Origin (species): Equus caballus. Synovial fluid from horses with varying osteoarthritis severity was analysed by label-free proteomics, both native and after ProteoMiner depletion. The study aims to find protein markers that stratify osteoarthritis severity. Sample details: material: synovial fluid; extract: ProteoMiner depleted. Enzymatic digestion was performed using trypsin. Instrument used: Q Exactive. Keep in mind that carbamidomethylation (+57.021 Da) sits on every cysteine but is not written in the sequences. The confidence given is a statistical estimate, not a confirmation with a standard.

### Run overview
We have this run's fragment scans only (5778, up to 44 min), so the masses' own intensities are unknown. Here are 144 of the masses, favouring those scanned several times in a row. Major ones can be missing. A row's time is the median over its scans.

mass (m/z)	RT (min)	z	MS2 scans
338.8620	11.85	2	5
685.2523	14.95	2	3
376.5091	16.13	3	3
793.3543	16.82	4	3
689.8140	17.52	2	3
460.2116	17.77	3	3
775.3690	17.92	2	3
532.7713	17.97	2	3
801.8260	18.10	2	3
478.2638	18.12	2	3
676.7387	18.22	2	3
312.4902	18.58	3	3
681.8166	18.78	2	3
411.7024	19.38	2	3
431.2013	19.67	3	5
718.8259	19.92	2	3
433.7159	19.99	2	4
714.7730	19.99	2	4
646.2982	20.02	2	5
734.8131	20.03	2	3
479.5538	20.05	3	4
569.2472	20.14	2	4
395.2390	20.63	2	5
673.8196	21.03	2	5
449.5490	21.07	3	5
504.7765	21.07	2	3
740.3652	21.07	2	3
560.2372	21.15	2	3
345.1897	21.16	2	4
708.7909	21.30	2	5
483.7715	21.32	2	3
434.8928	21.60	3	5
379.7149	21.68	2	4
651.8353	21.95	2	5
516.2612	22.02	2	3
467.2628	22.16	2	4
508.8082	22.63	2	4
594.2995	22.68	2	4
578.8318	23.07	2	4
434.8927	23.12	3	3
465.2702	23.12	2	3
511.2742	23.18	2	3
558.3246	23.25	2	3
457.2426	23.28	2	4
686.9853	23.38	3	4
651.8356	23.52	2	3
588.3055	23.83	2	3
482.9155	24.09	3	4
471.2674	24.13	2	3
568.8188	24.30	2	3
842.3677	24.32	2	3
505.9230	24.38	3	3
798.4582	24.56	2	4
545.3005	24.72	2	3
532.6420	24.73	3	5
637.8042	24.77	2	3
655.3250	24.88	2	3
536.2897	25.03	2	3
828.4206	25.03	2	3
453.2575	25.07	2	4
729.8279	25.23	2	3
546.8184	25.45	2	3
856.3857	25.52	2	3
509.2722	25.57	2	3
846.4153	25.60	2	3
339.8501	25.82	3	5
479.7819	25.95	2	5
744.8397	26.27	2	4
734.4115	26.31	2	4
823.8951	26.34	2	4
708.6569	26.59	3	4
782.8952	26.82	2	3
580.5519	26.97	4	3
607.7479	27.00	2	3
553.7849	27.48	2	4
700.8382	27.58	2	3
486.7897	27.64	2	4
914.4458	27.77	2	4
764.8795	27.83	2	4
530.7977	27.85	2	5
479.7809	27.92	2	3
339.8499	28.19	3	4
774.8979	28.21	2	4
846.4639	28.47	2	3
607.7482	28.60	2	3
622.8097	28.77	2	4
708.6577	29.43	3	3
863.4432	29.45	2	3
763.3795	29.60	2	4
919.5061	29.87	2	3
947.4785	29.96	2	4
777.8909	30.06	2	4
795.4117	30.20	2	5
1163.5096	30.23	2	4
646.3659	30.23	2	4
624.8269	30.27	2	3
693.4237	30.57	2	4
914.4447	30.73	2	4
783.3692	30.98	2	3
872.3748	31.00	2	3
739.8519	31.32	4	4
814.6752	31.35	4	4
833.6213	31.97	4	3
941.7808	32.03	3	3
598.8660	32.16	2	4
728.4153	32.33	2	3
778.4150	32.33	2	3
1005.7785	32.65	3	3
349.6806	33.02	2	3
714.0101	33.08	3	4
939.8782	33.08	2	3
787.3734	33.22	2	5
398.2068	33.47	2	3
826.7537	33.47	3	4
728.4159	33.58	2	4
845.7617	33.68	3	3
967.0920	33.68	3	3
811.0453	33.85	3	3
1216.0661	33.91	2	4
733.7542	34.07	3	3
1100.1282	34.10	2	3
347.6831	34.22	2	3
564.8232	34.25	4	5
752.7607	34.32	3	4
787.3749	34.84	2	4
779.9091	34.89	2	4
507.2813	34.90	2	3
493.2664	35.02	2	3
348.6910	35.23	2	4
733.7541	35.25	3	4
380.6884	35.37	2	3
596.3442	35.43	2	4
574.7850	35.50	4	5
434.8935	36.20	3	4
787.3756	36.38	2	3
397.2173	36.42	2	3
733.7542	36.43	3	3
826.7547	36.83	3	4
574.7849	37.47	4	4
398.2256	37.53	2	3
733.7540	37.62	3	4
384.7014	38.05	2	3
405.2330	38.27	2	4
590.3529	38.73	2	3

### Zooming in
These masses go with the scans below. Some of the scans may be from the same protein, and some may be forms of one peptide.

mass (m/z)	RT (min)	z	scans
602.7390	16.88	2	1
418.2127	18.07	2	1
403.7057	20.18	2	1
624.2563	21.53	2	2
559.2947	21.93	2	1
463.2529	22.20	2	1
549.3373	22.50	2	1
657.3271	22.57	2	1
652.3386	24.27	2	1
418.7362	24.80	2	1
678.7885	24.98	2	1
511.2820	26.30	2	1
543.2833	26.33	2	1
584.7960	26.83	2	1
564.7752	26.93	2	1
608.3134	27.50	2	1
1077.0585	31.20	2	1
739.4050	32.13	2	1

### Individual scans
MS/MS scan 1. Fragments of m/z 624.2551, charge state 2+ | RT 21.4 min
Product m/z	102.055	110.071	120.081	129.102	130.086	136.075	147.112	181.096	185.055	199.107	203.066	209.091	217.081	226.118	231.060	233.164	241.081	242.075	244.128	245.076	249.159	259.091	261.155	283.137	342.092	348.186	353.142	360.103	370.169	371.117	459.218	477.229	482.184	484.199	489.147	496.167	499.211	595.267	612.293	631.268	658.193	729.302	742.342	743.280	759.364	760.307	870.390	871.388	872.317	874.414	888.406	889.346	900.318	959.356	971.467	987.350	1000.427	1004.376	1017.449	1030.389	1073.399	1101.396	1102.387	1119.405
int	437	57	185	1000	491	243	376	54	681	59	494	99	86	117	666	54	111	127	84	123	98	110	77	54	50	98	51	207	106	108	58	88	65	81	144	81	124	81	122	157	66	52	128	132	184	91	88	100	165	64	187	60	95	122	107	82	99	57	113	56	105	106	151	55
Marked peaks:
* 147.112 = y1
* 261.155 = y2
* 348.186 = y3
* 499.211 = y4
* 612.293 = y5
* 759.364 = y6
* 888.406 = y7
* 1017.449 = y8
* 231.060 = b2
* 360.103 = b3
* 489.147 = b4
* 900.318 = b7
* 987.350 = b8
* 1101.396 = b9
* 129.102 = y1-H2O
* 130.086 = y1-NH3
* 244.128 = y2-NH3
* 482.184 = y4-NH3
* 595.267 = y5-NH3
* 742.342 = y6-NH3
* 870.390 = y7-H2O
* 871.388 = y7-NH3
* 1000.427 = y8-NH3
* 342.092 = b3-H2O
* 203.066 = a2
* 959.356 = a8
* 1073.399 = a9
* 217.081 = int. DE-CO
* 241.081 = int. EE-H2O
* 245.076 = int. DE
* 259.091 = int. EE
* 102.055 = immonium E
* 120.081 = immonium F
Ranked matches:
1. DDEEFIESNK with a sodium ion in place of a proton (+21.982 Da) (unlocalised) 90%

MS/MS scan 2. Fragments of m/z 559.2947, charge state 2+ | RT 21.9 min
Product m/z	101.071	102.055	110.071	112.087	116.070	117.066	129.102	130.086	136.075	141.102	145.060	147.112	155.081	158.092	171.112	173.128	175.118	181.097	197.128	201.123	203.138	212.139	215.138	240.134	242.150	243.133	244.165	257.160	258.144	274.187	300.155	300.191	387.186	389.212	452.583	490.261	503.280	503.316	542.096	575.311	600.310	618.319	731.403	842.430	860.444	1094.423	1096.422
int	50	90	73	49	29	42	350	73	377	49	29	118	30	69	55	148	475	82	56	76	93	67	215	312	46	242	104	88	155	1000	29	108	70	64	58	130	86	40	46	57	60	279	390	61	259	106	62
Marked peaks:
* 175.118 = y1
* 274.187 = y2
* 389.212 = y3
* 490.261 = y4
* 618.319 = y5
* 731.403 = y6
* 860.444 = y7
* 145.060 = b2
* 258.144 = b3
* 387.186 = b4
* 158.092 = y1-NH3
* 257.160 = y2-NH3
* 600.310 = y5-H2O
* 842.430 = y7-H2O
* 240.134 = b3-H2O
* 117.066 = a2
* 173.128 = int. SL-CO
* 201.123 = int. SL
* 215.138 = int. LE-CO
* 242.150 = int. LQ
* 243.133 = int. LE
* 101.071 = immonium Q
* 102.055 = immonium E
* 112.087 = immonium R-NH3
Ranked matches:
1. GSLELQTDVR 99%

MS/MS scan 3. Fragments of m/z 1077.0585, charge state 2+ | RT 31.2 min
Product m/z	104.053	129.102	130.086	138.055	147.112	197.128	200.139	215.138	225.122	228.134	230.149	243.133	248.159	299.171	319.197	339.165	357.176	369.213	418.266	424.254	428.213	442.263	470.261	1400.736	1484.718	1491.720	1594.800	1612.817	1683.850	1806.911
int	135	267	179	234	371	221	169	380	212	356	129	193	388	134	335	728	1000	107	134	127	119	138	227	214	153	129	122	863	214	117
Marked peaks:
* 147.112 = y1
* 248.159 = y2
* 319.197 = y3
* 418.266 = y4
* 1612.817 = y16
* 1683.850 = y17
* 243.133 = b2
* 357.176 = b3
* 470.261 = b4
* 1491.720 = b15
* 129.102 = y1-H2O
* 130.086 = y1-NH3
* 230.149 = y2-H2O
* 1594.800 = y16-H2O
* 225.122 = b2-H2O
* 339.165 = b3-H2O
* 215.138 = a2
* 442.263 = a4
* 200.139 = int. IN-CO
* 228.134 = int. IN
* 299.171 = int. NLA
* 104.053 = immonium M
Ranked matches:
1. EINLAPDSTSVVVSGLMVATK with a sodium ion in place of a proton (+21.982 Da) (unlocalised) 40%

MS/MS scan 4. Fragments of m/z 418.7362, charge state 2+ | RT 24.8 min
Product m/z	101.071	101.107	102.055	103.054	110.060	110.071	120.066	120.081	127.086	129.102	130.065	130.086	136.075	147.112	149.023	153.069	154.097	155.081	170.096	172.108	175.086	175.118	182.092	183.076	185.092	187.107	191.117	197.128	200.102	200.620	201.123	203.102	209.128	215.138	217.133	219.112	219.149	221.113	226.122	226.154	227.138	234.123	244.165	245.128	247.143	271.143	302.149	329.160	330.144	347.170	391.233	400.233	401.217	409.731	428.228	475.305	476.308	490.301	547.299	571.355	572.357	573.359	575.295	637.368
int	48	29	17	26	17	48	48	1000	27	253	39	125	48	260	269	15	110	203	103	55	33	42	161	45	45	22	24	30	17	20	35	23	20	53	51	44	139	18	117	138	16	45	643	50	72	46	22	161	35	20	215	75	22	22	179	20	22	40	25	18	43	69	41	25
Marked peaks:
* 147.112 = y1
* 244.165 = y2
* 391.233 = y3
* 490.301 = y4
* 637.368 = y5
* 200.102 = b2
* 347.170 = b3
* 129.102 = y1-H2O
* 130.086 = y1-NH3
* 226.154 = y2-H2O
* 227.138 = y2-NH3
* 182.092 = b2-H2O
* 183.076 = b2-NH3
* 329.160 = b3-H2O
* 330.144 = b3-NH3
* 428.228 = b4-H2O
* 575.295 = b5-H2O
* 101.071 = a1
* 172.108 = a2
* 409.731 = precursor-H2O++
* 191.117 = int. AF-CO
* 217.133 = int. FP-CO
* 219.112 = int. AF
* 219.149 = int. FV-CO
* 245.128 = int. FP
* 247.143 = int. FV
* 101.107 = immonium K
* 120.081 = immonium F
Ranked matches:
1. QAFVFPK 99%

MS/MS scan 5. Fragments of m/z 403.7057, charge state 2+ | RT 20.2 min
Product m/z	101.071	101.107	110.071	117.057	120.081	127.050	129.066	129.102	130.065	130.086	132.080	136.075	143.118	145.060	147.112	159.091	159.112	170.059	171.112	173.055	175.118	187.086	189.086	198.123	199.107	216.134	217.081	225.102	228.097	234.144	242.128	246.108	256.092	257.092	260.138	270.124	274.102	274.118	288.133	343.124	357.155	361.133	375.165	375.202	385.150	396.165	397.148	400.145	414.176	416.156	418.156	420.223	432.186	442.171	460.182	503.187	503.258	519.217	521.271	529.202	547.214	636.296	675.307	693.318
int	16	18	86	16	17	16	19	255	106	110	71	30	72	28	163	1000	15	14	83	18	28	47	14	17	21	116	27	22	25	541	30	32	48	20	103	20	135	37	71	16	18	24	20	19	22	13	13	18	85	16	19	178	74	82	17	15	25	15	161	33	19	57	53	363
Marked peaks:
* 147.112 = y1
* 234.144 = y2
* 420.223 = y3
* 521.271 = y4
* 636.296 = y5
* 693.318 = y6
* 171.112 = b2
* 129.102 = y1-H2O
* 130.086 = y1-NH3
* 216.134 = y2-H2O
* 503.258 = y4-H2O
* 675.307 = y6-H2O
* 143.118 = a2
* 145.060 = int. GD-CO
* 173.055 = int. GD
* 189.086 = int. DT-CO
* 217.081 = int. DT
* 256.092 = int. GDT-H2O
* 260.138 = int. TW-CO
* 270.124 = int. TW-H2O
* 274.102 = int. GDT
* 274.118 = int. WS
* 288.133 = int. TW
* 357.155 = int. TWS-H2O
* 375.165 = int. TWS
* 460.182 = int. GDTW
* 101.107 = immonium K
* 159.091 = immonium W
Ranked matches:
1. IGDTWSK 99%

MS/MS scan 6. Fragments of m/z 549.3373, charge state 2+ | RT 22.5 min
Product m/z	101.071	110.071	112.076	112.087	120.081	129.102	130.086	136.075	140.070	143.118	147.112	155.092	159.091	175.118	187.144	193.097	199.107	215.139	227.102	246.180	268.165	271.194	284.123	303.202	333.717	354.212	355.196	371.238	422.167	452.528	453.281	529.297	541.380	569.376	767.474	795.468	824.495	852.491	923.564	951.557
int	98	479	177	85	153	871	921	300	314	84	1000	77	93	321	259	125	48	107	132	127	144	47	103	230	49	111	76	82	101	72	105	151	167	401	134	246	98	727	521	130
Marked peaks:
* 147.112 = y1
* 246.180 = y2
* 303.202 = y3
* 529.297 = y5
* 215.139 = b2
* 371.238 = b3
* 569.376 = b5
* 333.717 = b6++
* 795.468 = b7
* 852.491 = b8
* 951.557 = b9
* 129.102 = y1-H2O
* 130.086 = y1-NH3
* 354.212 = b3-NH3
* 453.281 = b4-NH3
* 187.144 = a2
* 541.380 = a5
* 767.474 = a7
* 824.495 = a8
* 923.564 = a9
* 199.107 = int. PE-CO
* 227.102 = int. PE
* 284.123 = int. PEG
* 112.087 = immonium R-NH3
Ranked matches:
1. TLRVVPEGVK 99%

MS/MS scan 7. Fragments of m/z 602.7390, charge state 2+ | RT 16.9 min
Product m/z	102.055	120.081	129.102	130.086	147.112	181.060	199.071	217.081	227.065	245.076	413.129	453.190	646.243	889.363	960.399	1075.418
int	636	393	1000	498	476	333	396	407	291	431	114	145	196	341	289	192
Marked peaks:
* 147.112 = y1
* 889.363 = y7
* 960.399 = y8
* 1075.418 = y9
* 245.076 = b2
* 129.102 = y1-H2O
* 130.086 = y1-NH3
* 227.065 = b2-H2O
* 102.055 = a1
* 217.081 = a2
* 120.081 = immonium F
Ranked matches:
1. EDADFQESNK + a sodium ion in place of a proton (+21.982 Da) (site open) 40%

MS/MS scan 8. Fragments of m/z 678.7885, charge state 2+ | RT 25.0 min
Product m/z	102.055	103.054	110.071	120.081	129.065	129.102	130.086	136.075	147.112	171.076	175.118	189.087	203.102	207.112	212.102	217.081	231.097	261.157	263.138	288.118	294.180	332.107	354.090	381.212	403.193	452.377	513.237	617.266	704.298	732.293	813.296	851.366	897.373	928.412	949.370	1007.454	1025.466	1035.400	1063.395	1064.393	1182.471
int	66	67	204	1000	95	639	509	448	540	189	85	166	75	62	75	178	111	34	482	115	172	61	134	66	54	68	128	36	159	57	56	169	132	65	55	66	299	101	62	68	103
Marked peaks: none
Ranked matches: unidentified

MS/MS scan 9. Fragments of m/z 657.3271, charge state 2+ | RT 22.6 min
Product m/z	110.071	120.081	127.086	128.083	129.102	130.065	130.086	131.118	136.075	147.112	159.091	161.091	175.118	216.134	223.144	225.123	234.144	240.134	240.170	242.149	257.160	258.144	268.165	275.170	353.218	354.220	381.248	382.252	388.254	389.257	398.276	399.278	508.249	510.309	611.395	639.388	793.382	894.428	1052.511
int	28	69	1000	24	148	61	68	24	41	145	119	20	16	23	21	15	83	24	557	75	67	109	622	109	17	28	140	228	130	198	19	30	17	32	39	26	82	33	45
Marked peaks:
* 147.112 = y1
* 234.144 = y2
* 508.249 = b4
* 793.382 = b7
* 894.428 = b8
* 129.102 = y1-H2O
* 130.086 = y1-NH3
* 216.134 = y2-H2O
* 161.091 = a2
* 136.075 = immonium Y
* 159.091 = immonium W
Ranked matches:
1. TSYRIGDTWSK 90%

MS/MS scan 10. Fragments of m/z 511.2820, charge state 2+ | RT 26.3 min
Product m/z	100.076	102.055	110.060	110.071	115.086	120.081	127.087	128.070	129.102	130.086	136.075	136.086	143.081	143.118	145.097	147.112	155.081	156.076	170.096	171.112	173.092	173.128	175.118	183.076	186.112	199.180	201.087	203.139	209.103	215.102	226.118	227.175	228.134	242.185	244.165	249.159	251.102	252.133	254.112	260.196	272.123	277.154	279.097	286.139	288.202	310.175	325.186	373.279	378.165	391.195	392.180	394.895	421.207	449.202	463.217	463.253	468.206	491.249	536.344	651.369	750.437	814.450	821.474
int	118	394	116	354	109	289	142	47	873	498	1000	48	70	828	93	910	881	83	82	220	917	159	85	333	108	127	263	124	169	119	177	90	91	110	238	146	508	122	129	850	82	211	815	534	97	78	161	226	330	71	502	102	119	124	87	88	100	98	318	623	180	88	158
Marked peaks:
* 147.112 = y1
* 260.196 = y2
* 373.279 = y3
* 536.344 = y4
* 651.369 = y5
* 750.437 = y6
* 821.474 = y7
* 201.087 = b2
* 272.123 = b3
* 129.102 = y1-H2O
* 130.086 = y1-NH3
* 242.185 = y2-H2O
* 183.076 = b2-H2O
* 254.112 = b3-H2O
* 468.206 = b5-H2O
* 102.055 = a1
* 173.092 = a2
* 115.086 = int. AA-CO
* 143.081 = int. AA
* 143.118 = int. AV-CO
* 171.112 = int. AV
* 199.180 = int. LL-CO
* 215.102 = int. VD
* 227.175 = int. LL
* 249.159 = int. YL-CO
* 251.102 = int. DY-CO
* 277.154 = int. YL
* 279.097 = int. DY
* 286.139 = int. AVD
* 378.165 = int. VDY
* 392.180 = int. DYL
* 449.202 = int. AVDY
* 491.249 = int. VDYL
* 136.075 = immonium Y
Ranked matches:
1. EAAVDYLLK 99%

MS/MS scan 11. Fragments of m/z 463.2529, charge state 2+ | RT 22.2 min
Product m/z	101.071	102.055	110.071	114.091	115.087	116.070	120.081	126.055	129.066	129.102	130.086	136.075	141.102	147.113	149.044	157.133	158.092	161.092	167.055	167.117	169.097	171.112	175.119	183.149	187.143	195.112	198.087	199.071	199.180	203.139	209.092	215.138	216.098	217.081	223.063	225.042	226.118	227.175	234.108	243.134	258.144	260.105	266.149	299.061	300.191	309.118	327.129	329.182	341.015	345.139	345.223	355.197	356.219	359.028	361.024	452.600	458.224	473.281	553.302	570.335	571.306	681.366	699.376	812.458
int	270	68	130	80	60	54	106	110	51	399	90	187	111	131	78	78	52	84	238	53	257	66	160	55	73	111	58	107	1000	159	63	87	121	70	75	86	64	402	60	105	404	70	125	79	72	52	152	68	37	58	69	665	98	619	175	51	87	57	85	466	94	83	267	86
Marked peaks:
* 161.092 = y2
* 258.144 = y3
* 355.197 = y4
* 227.175 = b2
* 356.219 = b3
* 571.306 = b5
* 553.302 = b5-H2O
* 199.180 = a2
* 266.149 = int. PPA
* 327.129 = int. ESQ-H2O
* 345.139 = int. ESQ
* 458.224 = int. LESQ
* 101.071 = immonium Q
* 102.055 = immonium E
Ranked matches:
1. LLESQPPAA 98%

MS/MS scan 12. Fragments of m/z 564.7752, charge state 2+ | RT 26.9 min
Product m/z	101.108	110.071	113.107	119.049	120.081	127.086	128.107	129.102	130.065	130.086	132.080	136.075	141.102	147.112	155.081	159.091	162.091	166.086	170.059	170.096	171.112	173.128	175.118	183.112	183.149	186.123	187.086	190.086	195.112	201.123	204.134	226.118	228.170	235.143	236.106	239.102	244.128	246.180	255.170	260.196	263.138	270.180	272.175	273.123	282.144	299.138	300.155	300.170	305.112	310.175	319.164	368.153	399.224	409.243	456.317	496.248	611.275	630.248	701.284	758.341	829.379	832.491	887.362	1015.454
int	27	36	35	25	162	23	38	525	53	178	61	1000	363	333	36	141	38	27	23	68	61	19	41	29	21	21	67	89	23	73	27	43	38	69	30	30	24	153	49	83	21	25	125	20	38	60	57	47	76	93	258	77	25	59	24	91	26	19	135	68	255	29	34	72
Marked peaks:
* 147.112 = y1
* 204.134 = y2
* 611.275 = y6
* 758.341 = y7
* 829.379 = y8
* 1015.454 = y9
* 300.170 = b2
* 129.102 = y1-H2O
* 130.086 = y1-NH3
* 186.123 = y2-H2O
* 272.175 = a2
* 101.108 = immonium K
* 120.081 = immonium F
* 159.091 = immonium W
Ranked matches:
1. LWAFDAAQGK + a sodium ion in place of a proton (+21.982 Da) (site open) 90%

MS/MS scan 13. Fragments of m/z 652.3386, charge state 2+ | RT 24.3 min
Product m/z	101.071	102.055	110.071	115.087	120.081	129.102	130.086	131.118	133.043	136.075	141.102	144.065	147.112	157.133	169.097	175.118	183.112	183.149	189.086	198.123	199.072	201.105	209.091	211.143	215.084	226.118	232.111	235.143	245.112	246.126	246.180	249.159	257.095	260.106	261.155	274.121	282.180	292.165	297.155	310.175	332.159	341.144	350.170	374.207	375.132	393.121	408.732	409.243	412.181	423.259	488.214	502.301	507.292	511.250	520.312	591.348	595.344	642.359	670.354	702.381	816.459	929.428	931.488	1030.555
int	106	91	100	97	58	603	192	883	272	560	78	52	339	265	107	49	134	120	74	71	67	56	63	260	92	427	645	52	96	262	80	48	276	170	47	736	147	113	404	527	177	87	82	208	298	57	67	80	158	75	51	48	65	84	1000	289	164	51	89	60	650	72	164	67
Marked peaks:
* 147.112 = y1
* 310.175 = y2
* 423.259 = y3
* 520.312 = y4
* 591.348 = y5
* 816.459 = y7
* 408.732 = y7++
* 931.488 = y8
* 1030.555 = y9
* 274.121 = b2
* 488.214 = b4
* 129.102 = y1-H2O
* 130.086 = y1-NH3
* 292.165 = y2-H2O
* 502.301 = y4-H2O
* 702.381 = y6-NH3
* 246.126 = a2
* 282.180 = int. APL
* 297.155 = int. PQA
* 341.144 = int. DPQ
* 374.207 = int. PLY
* 375.132 = int. CVD
* 412.181 = int. DPQA
* 507.292 = int. PQAPL
* 670.354 = int. PQAPLY
* 101.071 = immonium Q
* 133.043 = immonium C(cam)
* 136.075 = immonium Y
Ranked matches:
1. ICVDPQAPLYK 99%

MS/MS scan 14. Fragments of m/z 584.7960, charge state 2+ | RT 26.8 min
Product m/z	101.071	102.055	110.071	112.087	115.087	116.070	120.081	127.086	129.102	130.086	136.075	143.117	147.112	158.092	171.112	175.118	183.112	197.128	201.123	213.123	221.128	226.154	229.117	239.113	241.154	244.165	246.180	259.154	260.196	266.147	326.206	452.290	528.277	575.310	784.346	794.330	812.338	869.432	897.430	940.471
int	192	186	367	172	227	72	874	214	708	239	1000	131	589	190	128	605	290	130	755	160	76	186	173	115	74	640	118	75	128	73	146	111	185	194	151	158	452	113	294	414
Marked peaks:
* 147.112 = y1
* 244.165 = y2
* 869.432 = y7
* 940.471 = y8
* 229.117 = b2
* 812.338 = b7
* 129.102 = y1-H2O
* 130.086 = y1-NH3
* 226.154 = y2-H2O
* 794.330 = b7-H2O
* 102.055 = a1
* 201.123 = a2
* 784.346 = a7
* 143.117 = int. VA-CO
* 171.112 = int. VA
* 120.081 = immonium F
Ranked matches:
1. EVAFDVEIPK and a sodium ion in place of a proton (+21.982 Da), position not fixed by the fragments 90%

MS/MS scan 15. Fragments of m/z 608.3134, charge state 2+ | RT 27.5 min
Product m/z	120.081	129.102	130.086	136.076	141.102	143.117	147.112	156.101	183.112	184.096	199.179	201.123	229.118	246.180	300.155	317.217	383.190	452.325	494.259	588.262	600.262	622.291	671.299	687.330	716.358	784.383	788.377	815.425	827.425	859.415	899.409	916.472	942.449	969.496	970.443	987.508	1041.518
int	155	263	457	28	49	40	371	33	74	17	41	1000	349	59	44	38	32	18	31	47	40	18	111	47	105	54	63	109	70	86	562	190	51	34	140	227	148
Marked peaks:
* 147.112 = y1
* 246.180 = y2
* 317.217 = y3
* 716.358 = y6
* 815.425 = y7
* 916.472 = y8
* 987.508 = y9
* 494.259 = y9++
* 229.118 = b2
* 300.155 = b3
* 899.409 = b8
* 970.443 = b9
* 129.102 = y1-H2O
* 130.086 = y1-NH3
* 969.496 = y9-H2O
* 383.190 = b4-H2O
* 201.123 = a2
* 942.449 = a9
* 136.076 = immonium Y
Ranked matches:
1. DLATVYVDAVK plus a sodium ion in place of a proton (+21.982 Da), site not determined 90%

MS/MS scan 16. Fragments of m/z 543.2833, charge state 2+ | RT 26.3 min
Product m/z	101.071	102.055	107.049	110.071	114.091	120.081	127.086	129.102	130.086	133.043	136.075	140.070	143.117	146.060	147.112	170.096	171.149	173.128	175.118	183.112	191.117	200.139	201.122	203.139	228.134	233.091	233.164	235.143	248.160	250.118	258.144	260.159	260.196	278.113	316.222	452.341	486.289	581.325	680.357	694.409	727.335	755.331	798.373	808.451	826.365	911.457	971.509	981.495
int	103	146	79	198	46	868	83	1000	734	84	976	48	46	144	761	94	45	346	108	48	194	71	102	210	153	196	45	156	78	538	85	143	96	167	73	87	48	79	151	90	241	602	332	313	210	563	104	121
Marked peaks:
* 147.112 = y1
* 260.196 = y2
* 581.325 = y5
* 694.409 = y6
* 808.451 = y7
* 971.509 = y8
* 278.113 = b2
* 755.331 = b6
* 826.365 = b7
* 129.102 = y1-H2O
* 130.086 = y1-NH3
* 250.118 = a2
* 727.335 = a6
* 798.373 = a7
* 200.139 = int. NL-CO
* 228.134 = int. NL
* 136.075 = immonium Y
Ranked matches:
1. NYNLVEALK, carrying a sodium ion in place of a proton (+21.982 Da) at an undetermined site 90%

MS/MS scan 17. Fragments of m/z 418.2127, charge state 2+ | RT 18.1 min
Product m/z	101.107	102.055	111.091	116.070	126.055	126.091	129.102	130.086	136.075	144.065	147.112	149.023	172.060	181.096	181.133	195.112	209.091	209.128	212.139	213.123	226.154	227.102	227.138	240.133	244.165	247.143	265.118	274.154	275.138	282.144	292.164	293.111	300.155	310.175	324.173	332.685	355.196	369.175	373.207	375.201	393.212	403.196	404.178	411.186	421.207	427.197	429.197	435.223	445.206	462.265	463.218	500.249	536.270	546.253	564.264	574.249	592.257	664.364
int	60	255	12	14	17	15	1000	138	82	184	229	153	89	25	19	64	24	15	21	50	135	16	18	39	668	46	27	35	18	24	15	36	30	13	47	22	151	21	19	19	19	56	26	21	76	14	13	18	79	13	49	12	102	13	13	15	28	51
Marked peaks:
* 147.112 = y1
* 244.165 = y2
* 373.207 = y3
* 536.270 = y4
* 300.155 = b3
* 463.218 = b4
* 592.257 = b5
* 129.102 = y1-H2O
* 130.086 = y1-NH3
* 226.154 = y2-H2O
* 227.138 = y2-NH3
* 355.196 = y3-H2O
* 282.144 = b3-H2O
* 445.206 = b4-H2O
* 574.249 = b5-H2O
* 435.223 = a4
* 564.264 = a5
* 101.107 = immonium K
* 102.055 = immonium E
* 136.075 = immonium Y
Ranked matches:
1. TTPYEPK 95%

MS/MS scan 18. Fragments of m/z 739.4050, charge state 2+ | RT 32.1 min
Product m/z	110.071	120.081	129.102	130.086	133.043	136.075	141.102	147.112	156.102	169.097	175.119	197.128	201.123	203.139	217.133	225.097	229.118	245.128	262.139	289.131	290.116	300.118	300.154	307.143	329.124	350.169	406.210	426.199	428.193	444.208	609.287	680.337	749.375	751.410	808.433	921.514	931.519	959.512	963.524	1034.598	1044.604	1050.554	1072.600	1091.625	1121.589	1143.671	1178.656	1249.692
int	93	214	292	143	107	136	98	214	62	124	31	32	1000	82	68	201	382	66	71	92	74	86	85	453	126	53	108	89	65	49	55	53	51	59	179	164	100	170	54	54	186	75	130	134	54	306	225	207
Marked peaks: none
Ranked matches: no confident match

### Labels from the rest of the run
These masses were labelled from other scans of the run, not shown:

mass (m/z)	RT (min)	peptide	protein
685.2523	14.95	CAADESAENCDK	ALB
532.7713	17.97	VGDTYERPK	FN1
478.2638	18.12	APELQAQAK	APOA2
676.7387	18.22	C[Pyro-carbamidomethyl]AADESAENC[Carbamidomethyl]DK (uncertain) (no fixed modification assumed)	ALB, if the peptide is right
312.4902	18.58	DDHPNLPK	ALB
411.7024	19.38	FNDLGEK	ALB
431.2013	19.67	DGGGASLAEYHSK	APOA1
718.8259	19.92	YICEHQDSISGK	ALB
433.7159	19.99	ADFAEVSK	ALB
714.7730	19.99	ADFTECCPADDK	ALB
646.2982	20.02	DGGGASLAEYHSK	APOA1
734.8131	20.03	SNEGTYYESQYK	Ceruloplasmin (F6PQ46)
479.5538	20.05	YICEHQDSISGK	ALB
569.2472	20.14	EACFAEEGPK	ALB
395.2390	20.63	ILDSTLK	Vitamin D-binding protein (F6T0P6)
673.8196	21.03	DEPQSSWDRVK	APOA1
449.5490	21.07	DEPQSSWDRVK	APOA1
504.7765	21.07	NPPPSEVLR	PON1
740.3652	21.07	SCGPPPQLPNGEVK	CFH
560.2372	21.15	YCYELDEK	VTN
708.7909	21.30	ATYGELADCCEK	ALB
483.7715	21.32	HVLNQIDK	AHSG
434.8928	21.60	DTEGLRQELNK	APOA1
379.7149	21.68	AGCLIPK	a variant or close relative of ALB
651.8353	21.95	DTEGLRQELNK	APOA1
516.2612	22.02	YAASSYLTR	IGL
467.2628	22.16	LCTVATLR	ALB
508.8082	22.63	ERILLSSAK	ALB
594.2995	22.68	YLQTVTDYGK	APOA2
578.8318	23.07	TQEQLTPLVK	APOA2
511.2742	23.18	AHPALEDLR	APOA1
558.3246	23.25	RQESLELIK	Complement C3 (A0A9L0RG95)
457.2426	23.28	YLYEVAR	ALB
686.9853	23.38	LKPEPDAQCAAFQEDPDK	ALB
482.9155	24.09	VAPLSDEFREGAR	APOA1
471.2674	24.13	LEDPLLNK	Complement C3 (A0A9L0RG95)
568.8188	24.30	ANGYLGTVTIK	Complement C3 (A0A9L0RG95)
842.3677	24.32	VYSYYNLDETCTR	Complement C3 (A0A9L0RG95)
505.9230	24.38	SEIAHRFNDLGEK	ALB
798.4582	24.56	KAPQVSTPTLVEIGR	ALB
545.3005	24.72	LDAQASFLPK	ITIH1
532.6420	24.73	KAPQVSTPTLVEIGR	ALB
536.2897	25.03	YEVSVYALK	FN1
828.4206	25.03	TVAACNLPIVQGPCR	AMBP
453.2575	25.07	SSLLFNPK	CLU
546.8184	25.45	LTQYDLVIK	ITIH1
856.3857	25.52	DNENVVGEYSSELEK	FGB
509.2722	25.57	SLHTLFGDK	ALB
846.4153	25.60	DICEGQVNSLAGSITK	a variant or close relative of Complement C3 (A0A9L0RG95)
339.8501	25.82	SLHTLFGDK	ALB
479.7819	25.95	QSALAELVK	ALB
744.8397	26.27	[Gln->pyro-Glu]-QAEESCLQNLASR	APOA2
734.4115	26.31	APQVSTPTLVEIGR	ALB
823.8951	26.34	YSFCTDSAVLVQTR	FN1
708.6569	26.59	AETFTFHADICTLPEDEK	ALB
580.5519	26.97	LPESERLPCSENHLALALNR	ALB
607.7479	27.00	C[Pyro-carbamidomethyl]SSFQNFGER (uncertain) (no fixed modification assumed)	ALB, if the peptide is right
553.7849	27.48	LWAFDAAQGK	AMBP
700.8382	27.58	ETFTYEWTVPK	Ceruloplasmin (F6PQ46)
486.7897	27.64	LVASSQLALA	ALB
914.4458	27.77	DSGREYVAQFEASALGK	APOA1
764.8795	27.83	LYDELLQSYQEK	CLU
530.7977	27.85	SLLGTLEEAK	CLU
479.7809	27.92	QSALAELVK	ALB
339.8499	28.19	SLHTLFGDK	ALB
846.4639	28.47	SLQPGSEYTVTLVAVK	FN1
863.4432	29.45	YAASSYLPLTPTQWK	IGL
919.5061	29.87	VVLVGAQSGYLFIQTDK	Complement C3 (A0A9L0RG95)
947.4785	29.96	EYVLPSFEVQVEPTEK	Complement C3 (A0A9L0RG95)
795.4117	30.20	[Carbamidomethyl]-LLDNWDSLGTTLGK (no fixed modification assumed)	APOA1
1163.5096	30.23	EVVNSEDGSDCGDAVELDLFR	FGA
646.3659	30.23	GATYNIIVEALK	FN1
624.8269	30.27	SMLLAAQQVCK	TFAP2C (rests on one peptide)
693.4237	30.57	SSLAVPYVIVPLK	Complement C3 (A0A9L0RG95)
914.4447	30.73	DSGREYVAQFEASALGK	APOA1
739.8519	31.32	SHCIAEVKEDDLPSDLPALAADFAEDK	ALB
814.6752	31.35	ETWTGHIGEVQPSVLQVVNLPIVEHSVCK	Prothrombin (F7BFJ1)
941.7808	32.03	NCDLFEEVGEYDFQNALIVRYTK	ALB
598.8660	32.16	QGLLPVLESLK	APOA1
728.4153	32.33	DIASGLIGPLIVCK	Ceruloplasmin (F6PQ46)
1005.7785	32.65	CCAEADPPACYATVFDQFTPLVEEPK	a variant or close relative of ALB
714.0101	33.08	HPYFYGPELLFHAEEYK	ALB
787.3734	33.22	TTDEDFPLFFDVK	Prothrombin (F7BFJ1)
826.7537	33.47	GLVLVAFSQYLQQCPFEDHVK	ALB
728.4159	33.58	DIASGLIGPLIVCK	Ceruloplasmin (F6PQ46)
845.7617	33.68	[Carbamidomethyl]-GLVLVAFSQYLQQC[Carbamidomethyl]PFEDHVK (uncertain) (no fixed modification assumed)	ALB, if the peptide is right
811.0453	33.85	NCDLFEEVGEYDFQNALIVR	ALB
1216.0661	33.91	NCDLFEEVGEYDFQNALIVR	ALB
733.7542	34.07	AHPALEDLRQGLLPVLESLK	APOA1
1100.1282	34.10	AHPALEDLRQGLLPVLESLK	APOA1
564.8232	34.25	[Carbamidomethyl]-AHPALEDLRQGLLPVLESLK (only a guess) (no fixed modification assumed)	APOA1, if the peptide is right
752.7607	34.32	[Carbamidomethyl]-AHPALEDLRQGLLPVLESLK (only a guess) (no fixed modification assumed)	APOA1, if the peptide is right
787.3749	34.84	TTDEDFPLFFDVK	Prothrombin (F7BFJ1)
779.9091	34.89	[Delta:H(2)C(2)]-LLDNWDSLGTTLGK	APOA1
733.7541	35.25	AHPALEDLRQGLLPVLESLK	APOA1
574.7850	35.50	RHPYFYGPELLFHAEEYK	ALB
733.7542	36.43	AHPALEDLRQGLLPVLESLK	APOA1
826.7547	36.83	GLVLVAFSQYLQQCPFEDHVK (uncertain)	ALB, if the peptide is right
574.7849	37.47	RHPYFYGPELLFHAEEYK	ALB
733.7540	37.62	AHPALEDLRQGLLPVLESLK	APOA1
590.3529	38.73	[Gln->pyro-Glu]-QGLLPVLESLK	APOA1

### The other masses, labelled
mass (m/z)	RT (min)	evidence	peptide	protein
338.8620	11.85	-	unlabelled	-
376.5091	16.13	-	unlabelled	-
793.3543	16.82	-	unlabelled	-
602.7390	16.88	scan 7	EDADFQESNK with a sodium ion in place of a proton (+21.982 Da) (unlocalised) (only a guess)	Ceruloplasmin (F6PQ46), if the peptide is right
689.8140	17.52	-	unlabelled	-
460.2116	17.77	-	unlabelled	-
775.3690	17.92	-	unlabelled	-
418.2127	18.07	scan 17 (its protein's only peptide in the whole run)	TTPYEPK	DPYD (rests on one peptide)
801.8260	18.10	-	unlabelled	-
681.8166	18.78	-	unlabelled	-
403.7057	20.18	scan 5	IGDTWSK	FN1
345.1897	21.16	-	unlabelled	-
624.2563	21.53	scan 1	DDEEFIESNK with a sodium ion in place of a proton (+21.982 Da); the site is not settled	Ceruloplasmin (F6PQ46)
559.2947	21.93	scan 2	GSLELQTDVR	BPIFA2
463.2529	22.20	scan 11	LLESQPPAA	Multifunctional fusion protein (F6RMK1)
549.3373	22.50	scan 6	TLRVVPEGVK	Complement C5 (A0A9L0RMF3)
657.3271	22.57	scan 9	TSYRIGDTWSK	FN1
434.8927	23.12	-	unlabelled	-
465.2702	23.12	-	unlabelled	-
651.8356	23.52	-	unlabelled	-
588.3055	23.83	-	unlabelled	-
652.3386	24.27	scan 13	ICVDPQAPLYK	Multifunctional fusion protein (F6RMK1)
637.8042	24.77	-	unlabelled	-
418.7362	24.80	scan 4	QAFVFPK	CRP
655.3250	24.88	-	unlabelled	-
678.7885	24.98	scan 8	unlabelled	-
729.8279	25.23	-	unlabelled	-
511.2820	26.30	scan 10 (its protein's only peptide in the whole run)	EAAVDYLLK	MMP19 (rests on one peptide)
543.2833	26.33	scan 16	NYNLVEALK and a sodium ion in place of a proton (+21.982 Da), position not fixed by the fragments	SERPIND1
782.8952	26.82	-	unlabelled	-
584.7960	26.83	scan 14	EVAFDVEIPK and a sodium ion in place of a proton (+21.982 Da), position not fixed by the fragments	ITIH1
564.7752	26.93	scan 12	LWAFDAAQGK and a sodium ion in place of a proton (+21.982 Da), position not fixed by the fragments	AMBP
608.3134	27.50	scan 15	DLATVYVDAVK plus a sodium ion in place of a proton (+21.982 Da), site not determined	APOA1
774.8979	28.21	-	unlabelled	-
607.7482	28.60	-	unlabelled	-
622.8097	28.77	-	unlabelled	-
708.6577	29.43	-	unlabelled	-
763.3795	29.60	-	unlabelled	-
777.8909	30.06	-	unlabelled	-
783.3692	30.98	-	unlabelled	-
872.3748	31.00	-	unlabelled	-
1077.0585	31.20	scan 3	EINLAPDSTSVVVSGLMVATK with a sodium ion in place of a proton (+21.982 Da); the site is not settled (only a guess)	FN1, if the peptide is right
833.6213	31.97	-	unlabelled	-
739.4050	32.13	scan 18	unlabelled	-
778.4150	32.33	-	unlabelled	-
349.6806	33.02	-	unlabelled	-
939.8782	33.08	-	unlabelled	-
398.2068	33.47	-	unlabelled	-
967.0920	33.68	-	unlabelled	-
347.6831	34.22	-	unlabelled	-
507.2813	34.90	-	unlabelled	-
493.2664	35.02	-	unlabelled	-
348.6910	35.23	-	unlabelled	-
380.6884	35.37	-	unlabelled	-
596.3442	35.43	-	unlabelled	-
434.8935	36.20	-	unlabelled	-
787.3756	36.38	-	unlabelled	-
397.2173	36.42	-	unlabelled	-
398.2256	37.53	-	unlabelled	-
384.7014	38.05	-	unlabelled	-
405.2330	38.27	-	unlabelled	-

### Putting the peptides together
- Scans 5 and 9: 2 peptides of Fibronectin (FN1, Q28377). These scans cover residues 238-248 of its 2477 residues. Scan 3 may belong here too.
- Scans 11 and 13: 2 peptides of Multifunctional fusion protein (LOC100630489, F6RMK1). These scans cover residues 87-97 and 103-111 of its 111 residues.